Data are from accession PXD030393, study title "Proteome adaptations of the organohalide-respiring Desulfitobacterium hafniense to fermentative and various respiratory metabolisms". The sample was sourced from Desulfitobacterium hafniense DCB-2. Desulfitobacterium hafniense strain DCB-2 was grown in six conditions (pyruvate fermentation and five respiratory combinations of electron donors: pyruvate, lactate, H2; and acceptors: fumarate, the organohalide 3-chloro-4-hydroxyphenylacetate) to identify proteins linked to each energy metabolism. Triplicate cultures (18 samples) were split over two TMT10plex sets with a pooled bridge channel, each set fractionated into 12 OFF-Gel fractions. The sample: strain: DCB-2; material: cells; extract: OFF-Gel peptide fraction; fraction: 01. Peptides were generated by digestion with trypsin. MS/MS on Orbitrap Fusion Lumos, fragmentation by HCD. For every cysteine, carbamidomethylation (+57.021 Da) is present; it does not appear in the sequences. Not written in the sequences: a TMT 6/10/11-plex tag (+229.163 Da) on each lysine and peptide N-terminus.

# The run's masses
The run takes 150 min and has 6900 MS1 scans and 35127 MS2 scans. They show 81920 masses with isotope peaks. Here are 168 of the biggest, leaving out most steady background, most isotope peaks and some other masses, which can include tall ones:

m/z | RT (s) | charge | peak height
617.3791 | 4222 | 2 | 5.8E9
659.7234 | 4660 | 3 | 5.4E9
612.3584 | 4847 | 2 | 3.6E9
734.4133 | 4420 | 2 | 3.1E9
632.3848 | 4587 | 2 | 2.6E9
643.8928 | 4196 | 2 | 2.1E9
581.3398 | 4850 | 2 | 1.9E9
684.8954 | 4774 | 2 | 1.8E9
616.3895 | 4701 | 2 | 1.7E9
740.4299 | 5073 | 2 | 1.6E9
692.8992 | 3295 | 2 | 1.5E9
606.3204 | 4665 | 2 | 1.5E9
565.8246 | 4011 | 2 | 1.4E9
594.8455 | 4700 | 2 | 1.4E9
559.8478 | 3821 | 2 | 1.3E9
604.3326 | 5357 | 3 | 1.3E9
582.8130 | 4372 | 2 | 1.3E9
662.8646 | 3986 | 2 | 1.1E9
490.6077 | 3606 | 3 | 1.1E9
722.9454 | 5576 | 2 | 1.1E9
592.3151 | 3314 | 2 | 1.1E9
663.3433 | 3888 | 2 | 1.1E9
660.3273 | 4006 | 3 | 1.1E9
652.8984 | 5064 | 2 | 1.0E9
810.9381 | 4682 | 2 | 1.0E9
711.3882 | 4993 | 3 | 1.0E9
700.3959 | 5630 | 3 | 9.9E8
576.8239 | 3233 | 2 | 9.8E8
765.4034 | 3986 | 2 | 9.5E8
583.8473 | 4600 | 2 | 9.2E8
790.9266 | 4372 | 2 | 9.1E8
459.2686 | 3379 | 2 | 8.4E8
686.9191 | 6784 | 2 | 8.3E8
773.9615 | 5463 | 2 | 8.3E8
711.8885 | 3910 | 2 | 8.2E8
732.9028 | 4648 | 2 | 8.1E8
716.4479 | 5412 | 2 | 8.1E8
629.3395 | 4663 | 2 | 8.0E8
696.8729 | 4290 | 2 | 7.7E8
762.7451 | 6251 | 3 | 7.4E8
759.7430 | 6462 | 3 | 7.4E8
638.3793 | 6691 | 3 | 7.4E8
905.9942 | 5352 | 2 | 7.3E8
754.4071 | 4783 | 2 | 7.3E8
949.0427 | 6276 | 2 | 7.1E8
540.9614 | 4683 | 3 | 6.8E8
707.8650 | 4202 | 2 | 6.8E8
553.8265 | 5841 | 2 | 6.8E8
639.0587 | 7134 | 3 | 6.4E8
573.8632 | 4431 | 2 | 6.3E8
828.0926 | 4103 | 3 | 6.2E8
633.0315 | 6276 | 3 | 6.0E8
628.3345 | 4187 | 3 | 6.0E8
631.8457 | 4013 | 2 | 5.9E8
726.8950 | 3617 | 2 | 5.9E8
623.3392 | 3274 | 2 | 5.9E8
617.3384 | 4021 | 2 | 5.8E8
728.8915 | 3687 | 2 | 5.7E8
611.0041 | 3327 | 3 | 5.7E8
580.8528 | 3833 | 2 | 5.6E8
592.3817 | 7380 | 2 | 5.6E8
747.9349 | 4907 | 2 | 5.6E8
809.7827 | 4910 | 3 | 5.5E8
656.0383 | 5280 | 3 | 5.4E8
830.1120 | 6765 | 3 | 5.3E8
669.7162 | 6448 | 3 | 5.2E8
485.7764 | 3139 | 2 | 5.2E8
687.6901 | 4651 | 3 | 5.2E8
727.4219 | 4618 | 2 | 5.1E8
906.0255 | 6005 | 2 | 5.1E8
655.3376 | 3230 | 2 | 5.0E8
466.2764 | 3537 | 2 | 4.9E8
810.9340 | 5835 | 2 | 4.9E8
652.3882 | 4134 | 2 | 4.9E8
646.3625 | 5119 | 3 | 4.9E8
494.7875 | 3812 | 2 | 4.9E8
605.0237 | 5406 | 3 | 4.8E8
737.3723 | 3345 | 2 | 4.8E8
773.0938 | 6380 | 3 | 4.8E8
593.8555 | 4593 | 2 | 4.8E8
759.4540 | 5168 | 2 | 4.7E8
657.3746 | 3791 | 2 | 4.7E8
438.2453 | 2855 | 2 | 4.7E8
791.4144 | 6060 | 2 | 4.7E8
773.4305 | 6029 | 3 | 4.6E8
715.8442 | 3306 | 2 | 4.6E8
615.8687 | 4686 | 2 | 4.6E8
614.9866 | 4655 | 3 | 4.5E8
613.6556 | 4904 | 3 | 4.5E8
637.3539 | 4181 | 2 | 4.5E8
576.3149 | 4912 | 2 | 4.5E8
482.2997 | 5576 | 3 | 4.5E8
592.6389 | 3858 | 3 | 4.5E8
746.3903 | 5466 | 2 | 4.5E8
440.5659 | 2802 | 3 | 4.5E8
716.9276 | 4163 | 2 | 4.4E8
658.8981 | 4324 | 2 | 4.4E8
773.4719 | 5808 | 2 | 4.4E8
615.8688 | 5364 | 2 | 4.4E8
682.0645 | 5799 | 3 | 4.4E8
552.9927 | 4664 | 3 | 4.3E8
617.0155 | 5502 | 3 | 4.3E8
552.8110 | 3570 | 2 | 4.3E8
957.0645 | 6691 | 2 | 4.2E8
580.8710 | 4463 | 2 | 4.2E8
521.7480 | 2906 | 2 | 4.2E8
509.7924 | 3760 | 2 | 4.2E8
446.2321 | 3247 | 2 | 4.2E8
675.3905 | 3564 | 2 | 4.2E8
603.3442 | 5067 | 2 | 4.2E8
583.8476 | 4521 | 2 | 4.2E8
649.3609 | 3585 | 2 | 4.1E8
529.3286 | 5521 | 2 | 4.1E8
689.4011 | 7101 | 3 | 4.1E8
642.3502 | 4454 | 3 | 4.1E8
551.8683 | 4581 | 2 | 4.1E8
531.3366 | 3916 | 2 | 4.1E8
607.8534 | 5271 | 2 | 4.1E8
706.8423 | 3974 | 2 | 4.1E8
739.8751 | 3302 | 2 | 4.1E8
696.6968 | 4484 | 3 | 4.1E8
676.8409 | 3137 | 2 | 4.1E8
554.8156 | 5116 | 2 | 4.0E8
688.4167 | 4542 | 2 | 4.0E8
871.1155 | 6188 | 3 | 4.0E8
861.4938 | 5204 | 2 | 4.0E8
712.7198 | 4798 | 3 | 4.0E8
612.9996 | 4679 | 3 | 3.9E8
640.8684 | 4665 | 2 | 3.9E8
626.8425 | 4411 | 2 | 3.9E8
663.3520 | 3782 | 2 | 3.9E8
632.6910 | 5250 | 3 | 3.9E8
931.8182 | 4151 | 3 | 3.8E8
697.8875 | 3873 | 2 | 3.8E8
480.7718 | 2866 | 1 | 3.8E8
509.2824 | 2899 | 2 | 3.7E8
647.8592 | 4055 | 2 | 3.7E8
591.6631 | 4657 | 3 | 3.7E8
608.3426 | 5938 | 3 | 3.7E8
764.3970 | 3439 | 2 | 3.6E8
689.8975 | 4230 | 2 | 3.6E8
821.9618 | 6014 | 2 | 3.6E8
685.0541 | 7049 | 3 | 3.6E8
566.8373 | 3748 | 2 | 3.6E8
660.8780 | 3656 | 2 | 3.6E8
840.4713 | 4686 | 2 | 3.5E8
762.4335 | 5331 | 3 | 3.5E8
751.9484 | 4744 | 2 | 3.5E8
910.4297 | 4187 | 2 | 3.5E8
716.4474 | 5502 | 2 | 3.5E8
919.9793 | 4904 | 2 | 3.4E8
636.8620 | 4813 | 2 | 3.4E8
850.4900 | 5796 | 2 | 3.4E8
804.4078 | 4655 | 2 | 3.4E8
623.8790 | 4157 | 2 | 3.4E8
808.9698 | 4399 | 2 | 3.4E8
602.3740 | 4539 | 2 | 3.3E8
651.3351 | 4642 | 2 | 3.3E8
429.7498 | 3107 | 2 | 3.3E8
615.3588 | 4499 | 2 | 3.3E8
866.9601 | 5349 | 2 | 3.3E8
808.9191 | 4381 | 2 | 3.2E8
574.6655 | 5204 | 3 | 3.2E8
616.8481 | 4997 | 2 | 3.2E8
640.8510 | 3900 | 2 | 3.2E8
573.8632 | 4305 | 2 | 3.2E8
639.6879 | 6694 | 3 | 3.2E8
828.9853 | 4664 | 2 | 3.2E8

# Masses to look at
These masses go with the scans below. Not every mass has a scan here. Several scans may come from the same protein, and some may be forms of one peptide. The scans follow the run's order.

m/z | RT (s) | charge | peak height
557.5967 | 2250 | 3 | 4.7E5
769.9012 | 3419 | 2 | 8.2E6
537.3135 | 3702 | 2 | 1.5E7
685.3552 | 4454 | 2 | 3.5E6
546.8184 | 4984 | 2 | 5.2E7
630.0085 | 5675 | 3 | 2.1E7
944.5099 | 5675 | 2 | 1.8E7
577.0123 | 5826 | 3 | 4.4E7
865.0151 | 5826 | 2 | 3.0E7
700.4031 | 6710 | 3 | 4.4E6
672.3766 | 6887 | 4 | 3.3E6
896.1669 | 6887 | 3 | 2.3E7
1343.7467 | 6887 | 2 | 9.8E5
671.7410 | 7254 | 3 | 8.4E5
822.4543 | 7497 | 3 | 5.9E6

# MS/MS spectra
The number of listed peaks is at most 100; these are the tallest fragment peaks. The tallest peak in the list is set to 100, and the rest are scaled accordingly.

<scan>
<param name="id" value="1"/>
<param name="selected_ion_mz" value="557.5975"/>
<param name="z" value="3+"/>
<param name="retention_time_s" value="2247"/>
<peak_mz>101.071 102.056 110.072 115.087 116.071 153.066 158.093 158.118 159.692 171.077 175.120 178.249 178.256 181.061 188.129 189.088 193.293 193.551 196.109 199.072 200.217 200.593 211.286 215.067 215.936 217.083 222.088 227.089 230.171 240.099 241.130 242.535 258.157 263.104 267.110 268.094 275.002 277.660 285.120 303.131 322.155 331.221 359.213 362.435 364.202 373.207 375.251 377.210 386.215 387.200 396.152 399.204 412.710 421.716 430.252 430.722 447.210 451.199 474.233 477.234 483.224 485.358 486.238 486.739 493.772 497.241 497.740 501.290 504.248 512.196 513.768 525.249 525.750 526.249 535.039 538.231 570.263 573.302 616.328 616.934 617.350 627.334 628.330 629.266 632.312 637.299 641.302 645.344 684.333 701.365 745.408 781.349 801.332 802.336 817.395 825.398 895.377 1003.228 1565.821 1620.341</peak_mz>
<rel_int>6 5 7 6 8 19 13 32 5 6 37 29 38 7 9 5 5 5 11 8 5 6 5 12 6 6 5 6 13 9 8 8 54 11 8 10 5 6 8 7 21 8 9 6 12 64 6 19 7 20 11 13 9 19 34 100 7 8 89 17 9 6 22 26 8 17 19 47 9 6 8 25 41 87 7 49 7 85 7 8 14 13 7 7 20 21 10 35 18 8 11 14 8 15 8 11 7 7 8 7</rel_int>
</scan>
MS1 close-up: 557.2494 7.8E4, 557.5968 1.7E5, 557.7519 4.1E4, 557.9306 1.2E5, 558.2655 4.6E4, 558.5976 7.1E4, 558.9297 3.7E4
Peptide matches: unidentified

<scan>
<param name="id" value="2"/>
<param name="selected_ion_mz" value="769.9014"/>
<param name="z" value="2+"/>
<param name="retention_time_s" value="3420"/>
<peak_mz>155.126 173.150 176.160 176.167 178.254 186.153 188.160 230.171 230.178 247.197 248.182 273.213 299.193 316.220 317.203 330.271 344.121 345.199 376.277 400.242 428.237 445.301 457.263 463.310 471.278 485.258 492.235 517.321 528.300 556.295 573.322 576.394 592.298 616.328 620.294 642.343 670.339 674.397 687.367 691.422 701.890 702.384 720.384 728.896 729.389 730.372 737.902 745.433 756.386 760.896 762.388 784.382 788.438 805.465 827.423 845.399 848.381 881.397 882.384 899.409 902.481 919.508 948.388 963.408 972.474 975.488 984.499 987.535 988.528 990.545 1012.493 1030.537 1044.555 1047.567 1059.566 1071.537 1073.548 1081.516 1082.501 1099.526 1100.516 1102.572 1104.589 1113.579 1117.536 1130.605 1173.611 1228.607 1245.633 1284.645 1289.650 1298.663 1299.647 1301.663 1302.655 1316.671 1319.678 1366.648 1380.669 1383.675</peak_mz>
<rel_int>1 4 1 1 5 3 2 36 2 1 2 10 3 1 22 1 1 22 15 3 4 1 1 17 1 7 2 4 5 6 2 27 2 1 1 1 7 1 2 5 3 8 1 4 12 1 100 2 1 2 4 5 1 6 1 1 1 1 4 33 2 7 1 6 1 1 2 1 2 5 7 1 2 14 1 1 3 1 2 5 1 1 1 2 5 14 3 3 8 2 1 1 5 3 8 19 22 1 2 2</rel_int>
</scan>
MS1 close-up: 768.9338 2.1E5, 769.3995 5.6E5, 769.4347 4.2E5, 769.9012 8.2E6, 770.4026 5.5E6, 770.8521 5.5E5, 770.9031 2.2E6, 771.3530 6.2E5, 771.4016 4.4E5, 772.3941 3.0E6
Peptide matches:
#1 DM[Oxidation]GANNDLSK - 0.99
Identified fragments: 737.902 (prec-CH4SO++), 230.171 (whole tag), 899.409 (b7-CH4SO), 576.394 (y3), 345.199 (b1), 317.203 (a1), 463.310 (y2), 376.277 (y1), 1047.567 (y8), 1130.605 (y9-CH4SO), 1012.493 (b8-CH4SO), 670.339 (b5-CH4SO), 485.258 (b3-CH4SO), 919.508 (y6), 805.465 (y5), 556.295 (b4-CH4SO), 963.408 (b7), 691.422 (y4), 784.382 (b6-CH4SO), 1099.526 (b9-CH4SO), 990.545 (y7), 428.237 (b2-CH4SO), 902.481 (y6-NH3), 492.235 (b2), 592.298 (a4), 760.896 (prec-H2O++), 620.294 (b4), 788.438 (y5-NH3), 1030.537 (y8-NH3), 674.397 (y4-NH3), 848.381 (b6), 344.121 (internal NND), 445.301 (y2-H2O)

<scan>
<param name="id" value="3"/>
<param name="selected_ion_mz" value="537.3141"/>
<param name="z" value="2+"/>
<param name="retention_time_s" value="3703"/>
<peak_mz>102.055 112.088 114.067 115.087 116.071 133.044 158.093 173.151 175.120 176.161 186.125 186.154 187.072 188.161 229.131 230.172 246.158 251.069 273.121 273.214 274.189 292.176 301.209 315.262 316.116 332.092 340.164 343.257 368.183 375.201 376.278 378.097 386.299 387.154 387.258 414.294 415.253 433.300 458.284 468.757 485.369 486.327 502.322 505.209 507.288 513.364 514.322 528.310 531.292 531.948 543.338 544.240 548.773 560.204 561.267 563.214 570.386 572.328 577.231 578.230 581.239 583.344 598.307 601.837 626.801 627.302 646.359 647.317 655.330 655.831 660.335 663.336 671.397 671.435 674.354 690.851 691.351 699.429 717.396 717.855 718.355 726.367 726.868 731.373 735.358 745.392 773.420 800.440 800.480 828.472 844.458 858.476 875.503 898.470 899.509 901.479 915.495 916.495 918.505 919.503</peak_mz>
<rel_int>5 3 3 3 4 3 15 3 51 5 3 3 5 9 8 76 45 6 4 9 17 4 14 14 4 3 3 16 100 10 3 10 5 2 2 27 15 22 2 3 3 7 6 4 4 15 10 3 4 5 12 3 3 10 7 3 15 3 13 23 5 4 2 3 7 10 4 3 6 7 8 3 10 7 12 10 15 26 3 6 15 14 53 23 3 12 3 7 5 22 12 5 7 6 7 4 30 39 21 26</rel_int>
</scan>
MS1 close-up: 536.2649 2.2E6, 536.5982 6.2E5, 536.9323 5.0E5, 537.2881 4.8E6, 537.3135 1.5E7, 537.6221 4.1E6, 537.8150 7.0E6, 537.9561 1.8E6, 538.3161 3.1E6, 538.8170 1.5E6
Peptide matches:
#1 IAVGEEAR - 0.99
Identified fragments: 230.172 (whole tag), 175.120 (y1), 246.158 (y2), 414.294 (b2), 699.429 (b5), 731.373 (y7), 828.472 (b6), 343.257 (b1), 570.386 (b4), 513.364 (b3), 158.093 (y1-NH3), 315.262 (a1), 375.201 (y3), 660.335 (y6), 229.131 (y2-NH3), 899.509 (b7), 671.435 (a5), 561.267 (y5), 102.055 (E immonium), 800.480 (a6), 386.299 (a2), 316.116 (internal GEE), 544.240 (y5-NH3), 112.088 (R-NH3 immonium), 485.369 (a3), 528.310 (prec-H2O++), 387.154 (internal GEEA)

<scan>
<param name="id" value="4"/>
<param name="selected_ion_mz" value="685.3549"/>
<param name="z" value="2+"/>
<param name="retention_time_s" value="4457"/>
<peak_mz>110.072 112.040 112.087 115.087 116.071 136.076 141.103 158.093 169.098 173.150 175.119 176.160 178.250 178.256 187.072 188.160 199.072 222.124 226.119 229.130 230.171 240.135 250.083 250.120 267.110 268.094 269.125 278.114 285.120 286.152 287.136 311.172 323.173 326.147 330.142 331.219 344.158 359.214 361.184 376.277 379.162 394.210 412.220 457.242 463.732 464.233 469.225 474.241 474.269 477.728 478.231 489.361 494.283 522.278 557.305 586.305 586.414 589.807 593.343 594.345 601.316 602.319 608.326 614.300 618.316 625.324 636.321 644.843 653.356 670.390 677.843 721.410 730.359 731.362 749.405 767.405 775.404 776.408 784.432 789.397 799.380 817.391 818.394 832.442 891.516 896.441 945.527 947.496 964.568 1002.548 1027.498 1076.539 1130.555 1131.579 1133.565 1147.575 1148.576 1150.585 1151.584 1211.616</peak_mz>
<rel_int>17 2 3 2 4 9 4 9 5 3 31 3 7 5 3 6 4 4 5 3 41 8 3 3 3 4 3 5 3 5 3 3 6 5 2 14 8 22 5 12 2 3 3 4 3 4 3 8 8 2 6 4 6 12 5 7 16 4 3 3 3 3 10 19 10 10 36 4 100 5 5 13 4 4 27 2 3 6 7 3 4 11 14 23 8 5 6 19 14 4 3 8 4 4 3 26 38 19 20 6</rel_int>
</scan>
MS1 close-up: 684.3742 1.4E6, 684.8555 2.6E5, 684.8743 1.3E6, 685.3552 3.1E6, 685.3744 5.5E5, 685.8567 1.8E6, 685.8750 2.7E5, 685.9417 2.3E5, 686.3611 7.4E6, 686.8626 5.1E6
Peptide matches:
#1 EYNLM[Oxidation]IGER - 0.99
Identified fragments: 653.356 (prec-CH4SO++), 230.171 (whole tag), 636.321 (b3), 175.119 (y1), 749.405 (b4), 832.442 (b5-CH4SO), 359.214 (b1), 947.496 (y8-CH4SO), 331.219 (a1), 721.410 (a4), 522.278 (b2), 608.326 (a3), 618.316 (b3-H2O), 136.076 (Y immonium), 158.093 (y1-NH3), 344.158 (y3-NH3), 474.269 (y4), 784.432 (y7-CH4SO), 494.283 (a2), 945.527 (b6-CH4SO), 361.184 (y3), 557.305 (y5-CH4SO), 670.390 (y6-CH4SO), 286.152 (y2-H2O), 896.441 (b5), 457.242 (y4-NH3), 1002.548 (b7-CH4SO), 112.087 (R-NH3 immonium), 287.136 (y2-NH3)

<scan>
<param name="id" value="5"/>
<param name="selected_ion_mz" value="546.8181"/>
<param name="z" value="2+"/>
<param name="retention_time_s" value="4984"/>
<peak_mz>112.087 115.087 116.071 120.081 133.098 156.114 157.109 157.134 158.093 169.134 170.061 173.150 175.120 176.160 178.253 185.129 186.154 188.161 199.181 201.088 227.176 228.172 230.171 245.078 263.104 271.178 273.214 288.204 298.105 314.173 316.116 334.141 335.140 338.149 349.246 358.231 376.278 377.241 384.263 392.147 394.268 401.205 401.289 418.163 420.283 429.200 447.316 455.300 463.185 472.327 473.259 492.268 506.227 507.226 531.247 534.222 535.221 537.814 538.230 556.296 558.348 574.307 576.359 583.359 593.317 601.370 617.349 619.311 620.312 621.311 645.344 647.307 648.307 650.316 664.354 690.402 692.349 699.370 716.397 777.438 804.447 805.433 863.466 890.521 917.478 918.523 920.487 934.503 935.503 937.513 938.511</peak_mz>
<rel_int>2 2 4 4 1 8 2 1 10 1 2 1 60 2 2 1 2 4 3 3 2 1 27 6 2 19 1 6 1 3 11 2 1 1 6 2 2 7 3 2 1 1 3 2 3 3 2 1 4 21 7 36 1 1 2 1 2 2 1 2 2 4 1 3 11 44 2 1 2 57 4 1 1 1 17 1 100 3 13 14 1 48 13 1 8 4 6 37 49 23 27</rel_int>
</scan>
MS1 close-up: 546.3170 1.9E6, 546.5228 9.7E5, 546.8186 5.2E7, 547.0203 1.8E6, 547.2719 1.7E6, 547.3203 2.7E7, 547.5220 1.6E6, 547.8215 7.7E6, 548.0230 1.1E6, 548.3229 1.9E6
Peptide matches:
#1 FDEAIIR - 0.99
Identified fragments: 692.349 (b4), 175.120 (y1), 621.311 (b3), 805.433 (b5), 601.370 (y5), 492.268 (b2), 230.171 (whole tag), 472.327 (y4), 271.178 (y2-NH3), 664.354 (a4), 777.438 (a5), 716.397 (y6), 316.116 (internal DEA), 593.317 (a3), 158.093 (y1-NH3), 377.241 (b1), 245.078 (internal DE), 288.204 (y2), 349.246 (a1), 120.081 (F immonium), 918.523 (b6), 314.173 (internal EAI), 201.088 (internal EA), 583.359 (y5-H2O), 429.200 (internal DEAI), 199.181 (internal II-CO), 401.289 (y3), 384.263 (y3-NH3), 699.370 (y6-NH3), 112.087 (R-NH3 immonium), 227.176 (internal II), 157.109 (y1-H2O), 537.814 (prec-H2O++), 185.129 (internal AI), 157.134 (internal AI-CO), 455.300 (y4-NH3), 890.521 (a6), 298.105 (internal DEA-H2O)

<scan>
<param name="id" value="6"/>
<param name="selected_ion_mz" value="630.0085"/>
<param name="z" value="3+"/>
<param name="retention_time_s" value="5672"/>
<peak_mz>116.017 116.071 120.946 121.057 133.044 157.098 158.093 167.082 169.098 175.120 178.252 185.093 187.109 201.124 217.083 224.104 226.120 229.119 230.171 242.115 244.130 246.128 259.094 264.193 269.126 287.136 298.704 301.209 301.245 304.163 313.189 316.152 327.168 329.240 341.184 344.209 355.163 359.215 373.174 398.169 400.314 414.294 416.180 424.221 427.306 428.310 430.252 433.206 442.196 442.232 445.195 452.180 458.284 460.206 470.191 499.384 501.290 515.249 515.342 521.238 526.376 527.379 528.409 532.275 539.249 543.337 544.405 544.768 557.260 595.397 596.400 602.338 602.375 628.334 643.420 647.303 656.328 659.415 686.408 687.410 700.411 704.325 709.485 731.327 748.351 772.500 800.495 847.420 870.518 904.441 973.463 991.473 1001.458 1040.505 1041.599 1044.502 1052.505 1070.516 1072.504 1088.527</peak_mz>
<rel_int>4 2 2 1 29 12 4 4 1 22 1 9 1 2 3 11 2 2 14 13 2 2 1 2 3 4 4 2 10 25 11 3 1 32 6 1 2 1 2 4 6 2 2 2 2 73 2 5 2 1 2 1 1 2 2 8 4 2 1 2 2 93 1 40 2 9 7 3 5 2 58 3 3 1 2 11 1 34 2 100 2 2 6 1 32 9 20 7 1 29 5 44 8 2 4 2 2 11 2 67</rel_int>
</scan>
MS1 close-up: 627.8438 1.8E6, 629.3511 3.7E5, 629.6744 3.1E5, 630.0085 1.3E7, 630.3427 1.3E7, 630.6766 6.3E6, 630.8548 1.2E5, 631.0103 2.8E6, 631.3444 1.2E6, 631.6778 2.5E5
Peptide matches:
#1 VVVCIPSGVTDVEER - 0.99
Identified fragments: 687.410 (b4), 527.379 (b3), 428.310 (b2), 1088.527 (y10), 991.473 (y9), 532.275 (y4), 659.415 (a4), 329.240 (b1), 748.351 (y6), 904.441 (y8), 133.044 (C(cam) immonium), 304.163 (y2), 175.120 (y1), 800.495 (b5), 230.171 (whole tag), 242.115 (internal PSG), 157.098 (internal GV), 224.104 (internal PSG-H2O), 647.303 (y5), 1070.516 (y10-H2O), 301.245 (a1), 185.093 (internal PS), 772.500 (a5), 499.384 (a3), 847.420 (y7), 400.314 (a2), 341.184 (internal PSGV), 433.206 (y3), 557.260 (internal PSGVTD), 973.463 (y9-H2O), 1041.599 (b8), 167.082 (internal PS-H2O), 287.136 (y2-NH3), 158.093 (y1-NH3), 544.768 (y10++), 316.152 (internal VTD), 217.083 (internal TD), 416.180 (y3-NH3), 226.120 (internal SGV-H2O), 244.130 (internal SGV), 373.174 (internal GVTD), 229.119 (internal VE), 515.249 (y4-NH3), 445.195 (internal TDVE), 201.124 (internal VT), 442.232 (internal PSGVT), 259.094 (internal EE), 731.327 (y6-NH3)

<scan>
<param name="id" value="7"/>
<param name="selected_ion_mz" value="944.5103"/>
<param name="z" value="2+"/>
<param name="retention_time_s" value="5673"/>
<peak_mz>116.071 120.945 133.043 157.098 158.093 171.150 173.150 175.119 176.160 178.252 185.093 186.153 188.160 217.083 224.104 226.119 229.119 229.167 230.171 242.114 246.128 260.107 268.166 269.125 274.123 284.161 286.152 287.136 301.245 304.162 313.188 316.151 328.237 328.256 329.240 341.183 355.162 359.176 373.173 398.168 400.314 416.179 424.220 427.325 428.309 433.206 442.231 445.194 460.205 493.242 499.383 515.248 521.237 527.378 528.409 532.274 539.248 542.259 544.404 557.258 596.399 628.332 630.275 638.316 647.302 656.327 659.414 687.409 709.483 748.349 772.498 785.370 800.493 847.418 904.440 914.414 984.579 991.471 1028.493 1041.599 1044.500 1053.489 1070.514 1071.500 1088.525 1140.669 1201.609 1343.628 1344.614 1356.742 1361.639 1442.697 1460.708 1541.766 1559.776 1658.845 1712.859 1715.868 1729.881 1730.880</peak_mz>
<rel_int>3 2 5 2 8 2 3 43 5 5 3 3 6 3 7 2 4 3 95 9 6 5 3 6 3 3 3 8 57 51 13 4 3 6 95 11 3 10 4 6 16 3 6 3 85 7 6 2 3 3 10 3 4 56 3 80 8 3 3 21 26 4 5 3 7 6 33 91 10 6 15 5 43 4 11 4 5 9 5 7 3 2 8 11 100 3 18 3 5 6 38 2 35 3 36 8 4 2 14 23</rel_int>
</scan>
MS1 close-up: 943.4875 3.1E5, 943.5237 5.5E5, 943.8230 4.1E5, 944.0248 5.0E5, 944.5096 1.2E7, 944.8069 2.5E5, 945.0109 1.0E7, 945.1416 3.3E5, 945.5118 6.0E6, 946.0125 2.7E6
Same neutral mass as scan 6, at another charge and at about the same time. The peaks in common include scan 6's y3, y4, y5, y6, y7, y8, y9 and y10.
Peptide matches:
#1 VVVCIPSGVTDVEER - 0.99
Identified fragments: 1088.525 (y10), 329.240 (b1), 230.171 (whole tag), 687.409 (b4), 428.309 (b2), 532.274 (y4), 301.245 (a1), 527.378 (b3), 304.162 (y2), 800.493 (b5), 175.119 (y1), 1361.639 (y12), 1559.776 (y14), 1460.708 (y13), 659.414 (a4), 557.258 (internal PSGVTD), 1201.609 (y11), 400.314 (a2), 772.498 (a5), 341.183 (internal PSGV), 1071.500 (y10-NH3), 904.440 (y8), 499.383 (a3), 359.176 (internal VVC), 991.471 (y9), 242.114 (internal PSG), 287.136 (y2-NH3), 158.093 (y1-NH3), 1070.514 (y10-H2O), 647.302 (y5), 1041.599 (b8), 433.206 (y3), 224.104 (internal PSG-H2O), 748.349 (y6), 246.128 (internal CI-CO), 1356.742 (b11), 442.231 (internal PSGVT), 630.275 (y5-NH3), 260.107 (internal VC), 1344.614 (y12-NH3), 133.043 (C(cam) immonium), 984.579 (b7), 229.119 (internal VE), 316.151 (internal VTD), 373.173 (internal GVTD), 847.418 (y7), 185.093 (internal PS), 1140.669 (b9), 515.248 (y4-NH3), 1343.628 (y12-H2O), 416.179 (y3-NH3), 217.083 (internal TD), 274.123 (internal CI), 286.152 (y2-H2O), 1541.766 (y14-H2O), 1442.697 (y13-H2O), 445.194 (internal TDVE), 157.098 (internal GV)

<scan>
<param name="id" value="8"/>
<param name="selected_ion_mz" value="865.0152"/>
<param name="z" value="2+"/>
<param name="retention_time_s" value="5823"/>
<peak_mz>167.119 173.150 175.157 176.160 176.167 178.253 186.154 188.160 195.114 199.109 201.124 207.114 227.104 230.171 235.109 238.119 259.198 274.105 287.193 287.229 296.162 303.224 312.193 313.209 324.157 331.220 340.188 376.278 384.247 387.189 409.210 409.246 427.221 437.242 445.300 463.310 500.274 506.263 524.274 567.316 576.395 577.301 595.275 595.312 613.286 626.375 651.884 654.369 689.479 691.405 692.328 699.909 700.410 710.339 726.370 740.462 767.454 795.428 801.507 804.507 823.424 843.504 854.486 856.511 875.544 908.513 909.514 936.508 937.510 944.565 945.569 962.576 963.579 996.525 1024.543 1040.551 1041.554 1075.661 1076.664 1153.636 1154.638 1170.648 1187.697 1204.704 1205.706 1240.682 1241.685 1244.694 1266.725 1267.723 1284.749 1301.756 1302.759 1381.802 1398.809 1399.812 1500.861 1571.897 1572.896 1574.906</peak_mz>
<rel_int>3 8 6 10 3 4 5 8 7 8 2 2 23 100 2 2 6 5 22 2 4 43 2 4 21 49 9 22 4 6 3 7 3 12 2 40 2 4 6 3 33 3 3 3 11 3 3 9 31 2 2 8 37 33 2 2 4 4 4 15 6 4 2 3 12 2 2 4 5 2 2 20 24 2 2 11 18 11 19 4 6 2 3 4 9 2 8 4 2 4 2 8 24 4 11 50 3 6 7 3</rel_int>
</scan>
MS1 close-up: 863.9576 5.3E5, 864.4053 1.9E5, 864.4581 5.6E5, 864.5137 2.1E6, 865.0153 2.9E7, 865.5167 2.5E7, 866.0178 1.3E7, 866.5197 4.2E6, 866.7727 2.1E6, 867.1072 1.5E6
Peptide matches:
#1 TPPELSADILSK - 0.99
Identified fragments: 230.171 (whole tag), 331.220 (b1), 303.224 (a1), 463.310 (y2), 576.395 (y3), 689.479 (y4), 963.579 (y7 13C), 376.278 (y1), 324.157 (internal PPE), 962.576 (y7), 804.507 (y5), 875.544 (y6), 437.242 (internal PPEL), 1040.551 (b8), 1398.809 (y11), 613.286 (internal PELSAD), 1075.661 (y8), 340.188 (internal PEL), 654.369 (b4), 699.909 (y11++), 1301.756 (y10), 387.189 (internal LSAD), 524.274 (internal PPELS), 274.105 (internal SAD), 1204.704 (y9), 1153.636 (b9), 767.454 (b5), 595.312 (internal PPELSA), 427.221 (internal PELS), 626.375 (a4), 854.486 (b6), 945.569 (y7-H2O 13C), 944.565 (y7-H2O), 1266.725 (b10), 445.300 (y2-H2O)

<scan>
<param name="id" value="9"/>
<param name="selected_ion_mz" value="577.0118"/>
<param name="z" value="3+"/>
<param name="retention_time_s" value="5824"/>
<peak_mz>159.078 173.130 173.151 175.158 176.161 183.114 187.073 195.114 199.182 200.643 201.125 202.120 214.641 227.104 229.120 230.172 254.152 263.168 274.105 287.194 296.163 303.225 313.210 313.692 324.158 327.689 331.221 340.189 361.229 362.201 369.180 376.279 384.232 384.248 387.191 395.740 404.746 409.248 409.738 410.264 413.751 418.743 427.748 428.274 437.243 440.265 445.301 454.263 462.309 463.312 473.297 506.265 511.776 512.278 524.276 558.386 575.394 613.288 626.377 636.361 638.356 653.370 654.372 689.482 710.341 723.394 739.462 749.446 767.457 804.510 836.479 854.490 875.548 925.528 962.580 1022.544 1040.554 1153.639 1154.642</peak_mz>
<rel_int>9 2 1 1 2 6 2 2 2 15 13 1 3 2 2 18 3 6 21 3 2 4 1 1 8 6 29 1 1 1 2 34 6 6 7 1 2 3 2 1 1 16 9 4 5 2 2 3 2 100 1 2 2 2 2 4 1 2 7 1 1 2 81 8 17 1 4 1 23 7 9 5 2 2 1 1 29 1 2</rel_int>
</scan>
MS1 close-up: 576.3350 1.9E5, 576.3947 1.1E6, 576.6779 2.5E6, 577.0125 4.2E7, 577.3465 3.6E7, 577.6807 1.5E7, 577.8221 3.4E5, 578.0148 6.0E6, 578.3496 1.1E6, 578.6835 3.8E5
Same neutral mass as scan 8, in a different charge state and at about the same time. The peaks in common include scan 8's b8, b9, y1, y2, y4, y5, y6 and y7.
Peptide matches:
#1 TPPELSADILSK - 0.99
Identified fragments: 463.312 (y2), 654.372 (b4), 376.279 (y1), 331.221 (b1), 1040.554 (b8), 767.457 (b5), 274.105 (internal SAD), 230.172 (whole tag), 201.125 (internal LS), 159.078 (internal SA), 836.479 (b6-H2O), 324.158 (internal PPE), 689.482 (y4), 804.510 (y5), 387.191 (internal LSAD), 626.377 (a4), 183.114 (internal LS-H2O), 437.243 (internal PPEL), 854.490 (b6), 739.462 (a5), 303.225 (a1), 558.386 (y3-H2O), 428.274 (b2), 227.104 (internal PE), 524.276 (internal PPELS), 195.114 (internal PP), 173.130 (internal LS-CO), 229.120 (internal DI), 445.301 (y2-H2O), 875.548 (y6), 925.528 (b7), 613.288 (internal PELSAD), 1154.642 (b9 13C), 187.073 (internal AD), 962.580 (y7), 340.189 (internal PEL), 1022.544 (b8-H2O), 749.446 (b5-H2O), 410.264 (b2-H2O), 1153.639 (b9), 636.361 (b4-H2O)

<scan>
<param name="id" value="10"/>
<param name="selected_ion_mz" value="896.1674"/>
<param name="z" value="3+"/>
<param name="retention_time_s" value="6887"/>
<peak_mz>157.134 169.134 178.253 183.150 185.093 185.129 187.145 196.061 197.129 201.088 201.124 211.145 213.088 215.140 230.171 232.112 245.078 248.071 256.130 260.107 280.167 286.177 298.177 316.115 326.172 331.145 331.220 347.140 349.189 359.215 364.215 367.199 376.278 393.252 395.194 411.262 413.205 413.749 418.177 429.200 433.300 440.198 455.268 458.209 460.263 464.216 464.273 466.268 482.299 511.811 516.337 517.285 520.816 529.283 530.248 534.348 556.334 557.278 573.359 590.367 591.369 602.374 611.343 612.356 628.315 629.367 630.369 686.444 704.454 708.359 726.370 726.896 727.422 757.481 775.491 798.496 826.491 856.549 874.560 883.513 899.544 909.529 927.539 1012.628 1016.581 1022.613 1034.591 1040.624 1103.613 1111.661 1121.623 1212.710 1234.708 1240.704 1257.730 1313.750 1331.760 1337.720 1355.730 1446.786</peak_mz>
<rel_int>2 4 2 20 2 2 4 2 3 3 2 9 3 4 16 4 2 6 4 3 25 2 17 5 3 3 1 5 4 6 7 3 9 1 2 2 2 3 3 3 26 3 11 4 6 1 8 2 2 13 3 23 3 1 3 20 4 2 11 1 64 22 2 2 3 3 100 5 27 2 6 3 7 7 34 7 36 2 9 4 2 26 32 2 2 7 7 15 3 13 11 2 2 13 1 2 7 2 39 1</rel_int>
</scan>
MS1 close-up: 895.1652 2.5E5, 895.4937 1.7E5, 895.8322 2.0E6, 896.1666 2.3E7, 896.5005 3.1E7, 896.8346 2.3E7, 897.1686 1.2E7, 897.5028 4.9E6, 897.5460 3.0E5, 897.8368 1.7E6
Peptide matches:
#1 ETGLPVTLAEDPISCVALGTGK - 0.99
Identified fragments: 630.369 (b4), 591.369 (y4), 1355.730 (b11), 826.491 (b6), 775.491 (y6), 927.539 (b7), 704.454 (y5), 433.300 (y2), 909.529 (b7-H2O), 280.167 (internal PVT-H2O), 517.285 (b3), 602.374 (a4), 183.150 (internal LP-CO), 534.348 (y3), 298.177 (internal PVT), 230.171 (whole tag), 1040.624 (b8), 1240.704 (b10), 1111.661 (b9), 1121.623 (y9), 573.359 (y4-H2O), 874.560 (y7), 376.278 (y1), 211.145 (internal LP), 798.496 (a6), 757.481 (y6-H2O), 1034.591 (y8), 727.422 (b5), 1022.613 (b8-H2O), 1331.760 (y11), 248.071 (internal SC), 359.215 (b1), 460.263 (b2), 347.140 (internal SCV), 316.115 (internal AED), 686.444 (y5-H2O), 187.145 (internal TL-CO), 169.134 (internal PV-CO), 232.112 (internal CV-CO), 458.209 (internal PISC), 215.140 (internal TL), 418.177 (internal SCVA), 197.129 (internal PV), 331.145 (internal CVA), 628.315 (internal PISCVA), 1103.613 (y9-H2O), 326.172 (internal DPI), 201.088 (internal AE), 429.200 (internal LAED), 260.107 (internal CV), 213.088 (internal DP), 516.337 (y3-H2O), 185.129 (internal LA), 1337.720 (b11-H2O), 899.544 (a7), 157.134 (internal LA-CO), 201.124 (internal VT), 482.299 (internal PVTLA), 1012.628 (a8), 286.177 (internal TLA), 557.278 (internal PISCV), 856.549 (y7-H2O), 1016.581 (y8-H2O), 185.093 (internal DP-CO), 1212.710 (a10), 1313.750 (y11-H2O), 411.262 (internal LPVT), 245.078 (internal ED), 1234.708 (y10), 413.205 (internal DPIS), 611.343 (internal PVTLAE), 612.356 (b4-H2O), 1446.786 (y12), 331.220 (a1)

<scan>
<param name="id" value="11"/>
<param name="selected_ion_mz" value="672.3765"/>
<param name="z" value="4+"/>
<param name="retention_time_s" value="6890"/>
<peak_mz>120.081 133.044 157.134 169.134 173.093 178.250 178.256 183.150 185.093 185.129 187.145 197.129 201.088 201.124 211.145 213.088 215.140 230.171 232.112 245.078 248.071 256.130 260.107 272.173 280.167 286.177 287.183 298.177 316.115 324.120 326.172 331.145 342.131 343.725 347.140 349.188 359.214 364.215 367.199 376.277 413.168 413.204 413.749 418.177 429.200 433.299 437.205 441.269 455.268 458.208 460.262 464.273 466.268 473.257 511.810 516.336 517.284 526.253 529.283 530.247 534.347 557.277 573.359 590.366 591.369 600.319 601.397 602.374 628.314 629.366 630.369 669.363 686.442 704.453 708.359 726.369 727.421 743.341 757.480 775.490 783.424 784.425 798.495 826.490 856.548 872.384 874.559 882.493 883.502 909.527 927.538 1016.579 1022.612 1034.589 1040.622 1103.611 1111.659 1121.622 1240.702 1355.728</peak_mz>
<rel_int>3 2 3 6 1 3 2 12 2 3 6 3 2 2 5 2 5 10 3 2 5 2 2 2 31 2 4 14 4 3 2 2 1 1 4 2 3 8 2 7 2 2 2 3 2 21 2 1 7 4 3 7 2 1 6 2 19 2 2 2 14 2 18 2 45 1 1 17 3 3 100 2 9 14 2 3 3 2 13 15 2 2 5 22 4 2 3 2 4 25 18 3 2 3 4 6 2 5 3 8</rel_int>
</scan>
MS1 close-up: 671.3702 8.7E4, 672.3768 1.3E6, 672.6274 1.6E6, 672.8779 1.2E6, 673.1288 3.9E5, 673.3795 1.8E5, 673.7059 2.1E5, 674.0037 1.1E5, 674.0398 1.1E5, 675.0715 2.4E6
The same neutral mass as scan 10, in a different charge state and at about the same time. The peaks in common include scan 10's y2, y3, y4, y5, y6, y7, y8 and y9.
Peptide matches:
#1 ETGLPVTLAEDPISCVALGTGK - 0.99
Identified fragments: 630.369 (b4), 591.369 (y4), 280.167 (internal PVT-H2O), 909.527 (b7-H2O), 826.490 (b6), 433.299 (y2), 517.284 (b3), 927.538 (b7), 573.359 (y4-H2O), 602.374 (a4), 775.490 (y6), 704.453 (y5), 534.347 (y3), 298.177 (internal PVT), 757.480 (y6-H2O), 183.150 (internal LP-CO), 230.171 (whole tag), 686.442 (y5-H2O), 1355.728 (b11), 376.277 (y1), 169.134 (internal PV-CO), 1103.611 (y9-H2O), 187.145 (internal TL-CO), 211.145 (internal LP), 1121.622 (y9), 248.071 (internal SC), 215.140 (internal TL), 798.495 (a6), 287.183 (y4-H2O++), 856.548 (y7-H2O), 316.115 (internal AED), 458.208 (internal PISC), 1040.622 (b8), 347.140 (internal SCV), 727.421 (b5), 418.177 (internal SCVA), 197.129 (internal PV), 874.559 (y7), 359.214 (b1), 460.262 (b2), 628.314 (internal PISCVA), 157.134 (internal LA-CO), 1016.579 (y8-H2O), 1034.589 (y8), 185.129 (internal LA), 232.112 (internal CV-CO), 1240.702 (b10), 324.120 (internal EDP-H2O), 326.172 (internal DPI), 1111.659 (b9), 213.088 (internal DP), 413.204 (internal DPIS), 557.277 (internal PISCV), 133.044 (C(cam) immonium), 245.078 (internal ED), 1022.612 (b8-H2O), 286.177 (internal TLA), 331.145 (internal CVA), 429.200 (internal LAED), 260.107 (internal CV), 201.088 (internal AE), 201.124 (internal VT), 413.168 (internal AEDP), 516.336 (y3-H2O), 185.093 (internal DP-CO), 342.131 (internal EDP), 343.725 (y5-H2O++), 173.093 (internal AE-CO)

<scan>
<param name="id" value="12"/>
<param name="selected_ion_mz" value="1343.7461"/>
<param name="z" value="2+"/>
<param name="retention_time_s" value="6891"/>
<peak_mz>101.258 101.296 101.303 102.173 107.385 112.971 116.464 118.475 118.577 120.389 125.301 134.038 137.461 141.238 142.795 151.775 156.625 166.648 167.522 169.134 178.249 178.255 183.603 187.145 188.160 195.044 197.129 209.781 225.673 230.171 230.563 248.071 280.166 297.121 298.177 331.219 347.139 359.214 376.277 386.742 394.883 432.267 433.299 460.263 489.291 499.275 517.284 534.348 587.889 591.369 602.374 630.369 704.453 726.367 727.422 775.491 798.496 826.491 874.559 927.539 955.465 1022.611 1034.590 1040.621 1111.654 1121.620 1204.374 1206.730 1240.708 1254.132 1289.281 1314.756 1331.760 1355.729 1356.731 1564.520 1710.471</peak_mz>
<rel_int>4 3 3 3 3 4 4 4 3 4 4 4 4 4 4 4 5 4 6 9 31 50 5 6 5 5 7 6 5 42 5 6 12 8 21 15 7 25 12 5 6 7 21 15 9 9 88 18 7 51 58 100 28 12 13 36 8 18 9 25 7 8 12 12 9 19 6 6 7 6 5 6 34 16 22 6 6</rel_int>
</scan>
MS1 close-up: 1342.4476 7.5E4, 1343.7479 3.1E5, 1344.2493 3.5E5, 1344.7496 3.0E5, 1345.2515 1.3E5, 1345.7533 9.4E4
The same neutral mass as scan 11, in a different charge state and at about the same time. The peaks in common include that scan's y2, y3, y4, y5, y6, y7, y8 and y9.
Peptide matches:
#1 ETGLPVTLAEDPISCVALGTGK - 0.99
Identified fragments: 630.369 (b4), 517.284 (b3), 602.374 (a4), 591.369 (y4), 230.171 (whole tag), 775.491 (y6), 1331.760 (y11), 704.453 (y5), 359.214 (b1), 927.539 (b7), 1356.731 (b11 13C), 298.177 (internal PVT), 433.299 (y2), 1121.620 (y9), 826.491 (b6), 534.348 (y3), 1355.729 (b11), 460.263 (b2), 331.219 (a1), 727.422 (b5), 280.166 (internal PVT-H2O), 1034.590 (y8), 1040.621 (b8), 376.277 (y1), 874.559 (y7), 499.275 (b3-H2O), 1111.654 (b9), 169.134 (internal PV-CO), 489.291 (a3), 798.496 (a6), 1022.611 (b8-H2O), 1240.708 (b10), 347.139 (internal SCV), 432.267 (a2), 197.129 (internal PV), 248.071 (internal SC)

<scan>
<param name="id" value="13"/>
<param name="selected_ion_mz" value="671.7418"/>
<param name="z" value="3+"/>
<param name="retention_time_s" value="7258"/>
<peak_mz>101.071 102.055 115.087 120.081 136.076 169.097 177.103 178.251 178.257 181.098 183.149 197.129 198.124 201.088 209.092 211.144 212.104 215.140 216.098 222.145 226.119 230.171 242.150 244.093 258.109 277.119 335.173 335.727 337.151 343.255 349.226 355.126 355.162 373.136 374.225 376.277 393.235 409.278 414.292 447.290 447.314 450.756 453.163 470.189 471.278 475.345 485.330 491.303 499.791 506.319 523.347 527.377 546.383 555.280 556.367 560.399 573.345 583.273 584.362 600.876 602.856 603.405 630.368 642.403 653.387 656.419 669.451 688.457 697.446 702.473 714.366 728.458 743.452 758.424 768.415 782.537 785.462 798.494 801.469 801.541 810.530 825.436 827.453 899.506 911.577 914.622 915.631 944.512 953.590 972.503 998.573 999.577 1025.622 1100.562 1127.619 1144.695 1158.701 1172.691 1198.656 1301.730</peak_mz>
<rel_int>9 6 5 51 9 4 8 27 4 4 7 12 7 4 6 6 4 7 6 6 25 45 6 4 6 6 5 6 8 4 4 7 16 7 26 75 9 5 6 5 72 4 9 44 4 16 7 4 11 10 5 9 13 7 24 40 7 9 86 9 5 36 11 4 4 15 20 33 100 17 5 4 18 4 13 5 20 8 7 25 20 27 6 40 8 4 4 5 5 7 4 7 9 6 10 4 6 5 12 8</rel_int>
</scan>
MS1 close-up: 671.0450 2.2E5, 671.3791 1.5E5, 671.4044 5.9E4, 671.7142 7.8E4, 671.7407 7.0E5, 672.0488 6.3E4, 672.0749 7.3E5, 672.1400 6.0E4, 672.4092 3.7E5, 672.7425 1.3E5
Peptide matches:
#1 LALEENVEAIVGAVK - 0.99
Identified fragments: 376.277 (y1), 230.171 (whole tag), 899.506 (b6), 603.405 (y4), 785.462 (b5), 702.473 (y5), 475.345 (y2), 656.419 (b4), 546.383 (y3), 1198.656 (b9), 1127.619 (b8), 527.377 (b3), 373.136 (internal EEN), 355.126 (internal EEN-H2O), 102.055 (E immonium), 414.292 (b2), 998.573 (b7), 343.255 (b1)

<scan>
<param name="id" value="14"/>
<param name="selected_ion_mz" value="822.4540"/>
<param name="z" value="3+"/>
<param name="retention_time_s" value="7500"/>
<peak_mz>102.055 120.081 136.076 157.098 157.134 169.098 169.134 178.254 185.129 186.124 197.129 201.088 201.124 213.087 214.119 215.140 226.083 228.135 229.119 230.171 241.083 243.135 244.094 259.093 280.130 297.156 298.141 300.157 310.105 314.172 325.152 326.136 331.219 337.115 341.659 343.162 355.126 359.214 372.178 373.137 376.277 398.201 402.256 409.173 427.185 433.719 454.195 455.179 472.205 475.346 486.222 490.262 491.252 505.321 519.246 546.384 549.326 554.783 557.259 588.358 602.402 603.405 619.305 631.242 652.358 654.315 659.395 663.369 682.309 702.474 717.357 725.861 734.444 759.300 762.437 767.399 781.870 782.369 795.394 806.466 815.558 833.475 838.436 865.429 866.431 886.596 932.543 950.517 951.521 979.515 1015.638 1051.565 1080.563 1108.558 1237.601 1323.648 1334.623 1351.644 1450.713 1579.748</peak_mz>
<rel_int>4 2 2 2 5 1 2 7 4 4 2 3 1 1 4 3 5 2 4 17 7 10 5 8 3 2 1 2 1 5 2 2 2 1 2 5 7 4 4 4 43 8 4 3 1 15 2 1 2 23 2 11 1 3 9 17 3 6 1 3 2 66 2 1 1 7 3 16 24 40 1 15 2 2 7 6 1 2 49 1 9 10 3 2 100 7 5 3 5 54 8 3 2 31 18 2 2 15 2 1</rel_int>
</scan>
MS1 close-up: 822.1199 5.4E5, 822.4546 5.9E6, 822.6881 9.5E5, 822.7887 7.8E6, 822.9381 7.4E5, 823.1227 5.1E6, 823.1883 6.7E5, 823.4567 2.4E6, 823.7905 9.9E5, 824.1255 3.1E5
Relative to scan 13, this peptide measures about 452.14 Da heavier. Recurring here: that scan's y1, y2, y3, y4 and y5. Shifted by that mass: that scan's b1 to 795.394 (b4 here), b2 to 866.431 (b5 here), b3 to 979.515 (b6 here), b4 to 1108.558 (b7 here), b5 to 1237.601 (b8 here).
Peptide matches:
#1 ECYLALEENVEAIVGAVK - 0.99
Identified fragments: 866.431 (b5), 603.405 (y4), 979.515 (b6), 795.394 (b4), 376.277 (y1), 702.474 (y5), 1108.558 (b7), 682.309 (b3), 475.346 (y2), 1237.601 (b8), 546.384 (y3), 230.171 (whole tag), 1351.644 (b9), 243.135 (internal LE), 519.246 (b2), 815.558 (y6), 259.093 (internal EE), 1015.638 (y8), 355.126 (internal EEN-H2O), 886.596 (y7), 241.083 (internal EE-H2O), 654.315 (a3), 767.399 (a4), 951.521 (a6), 226.083 (internal EN-H2O), 343.162 (internal ENV), 244.094 (internal EN), 157.134 (internal LA-CO), 314.172 (internal ALE), 372.178 (internal LEE), 186.124 (internal NV-CO), 229.119 (internal VE), 359.214 (b1), 102.055 (E immonium), 373.137 (internal EEN), 214.119 (internal NV), 185.129 (internal LA), 201.088 (internal EA), 838.436 (a5), 215.140 (internal LE-CO), 472.205 (internal EENV), 1334.623 (b9-NH3), 300.157 (internal VEA), 1450.713 (b10), 325.152 (internal ENV-H2O), 1080.563 (a7), 486.222 (internal LEEN), 331.219 (a1), 1323.648 (a9), 228.135 (internal VGA), 136.076 (Y immonium), 157.098 (internal VG), 1579.748 (b11), 201.124 (internal VE-CO), 491.252 (a2)
Probably co-isolated: TAFNVAVPVM[Oxidation]DGDQVLGVLTGSFAM[Oxidation]EK, charge 4, m/z 822.44; its peaks: 402.256 (b2), 505.321 (y2), 549.326 (b3), 652.358 (y3), 663.369 (b4), 762.437 (b5), 833.475 (b6), 932.543 (b7)

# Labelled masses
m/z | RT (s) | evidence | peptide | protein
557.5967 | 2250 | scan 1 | unknown | -
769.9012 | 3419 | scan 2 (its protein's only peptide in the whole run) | DM[Oxidation]GANNDLSK | Putative amidase domain-containing protein (B8FUB8) (rests on one peptide)
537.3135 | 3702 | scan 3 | IAVGEEAR | mreB
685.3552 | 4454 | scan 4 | EYNLM[Oxidation]IGER | mreB
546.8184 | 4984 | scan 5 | FDEAIIR | mreB
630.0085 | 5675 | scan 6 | VVVCIPSGVTDVEER | mreB
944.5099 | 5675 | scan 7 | VVVCIPSGVTDVEER | mreB
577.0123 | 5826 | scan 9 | TPPELSADILSK | mreB
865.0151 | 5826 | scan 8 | TPPELSADILSK | mreB
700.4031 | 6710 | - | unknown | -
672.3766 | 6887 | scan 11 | ETGLPVTLAEDPISCVALGTGK | mreB
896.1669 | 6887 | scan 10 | ETGLPVTLAEDPISCVALGTGK | mreB
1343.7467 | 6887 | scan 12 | ETGLPVTLAEDPISCVALGTGK | mreB
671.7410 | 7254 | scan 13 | LALEENVEAIVGAVK | mreB
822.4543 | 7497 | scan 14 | ECYLALEENVEAIVGAVK | mreB

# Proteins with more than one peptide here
- Scans 3, 4, 5, 6, 7, 8, 9, 10, 11, 12, 13 and 14: 8 peptides of Cell shape-determining protein MreB (mreB, B8FZ06). These scans cover residues 42-49, 99-113, 183-189, 194-202, 246-263, 269-280 and 301-322 of its 328 residues.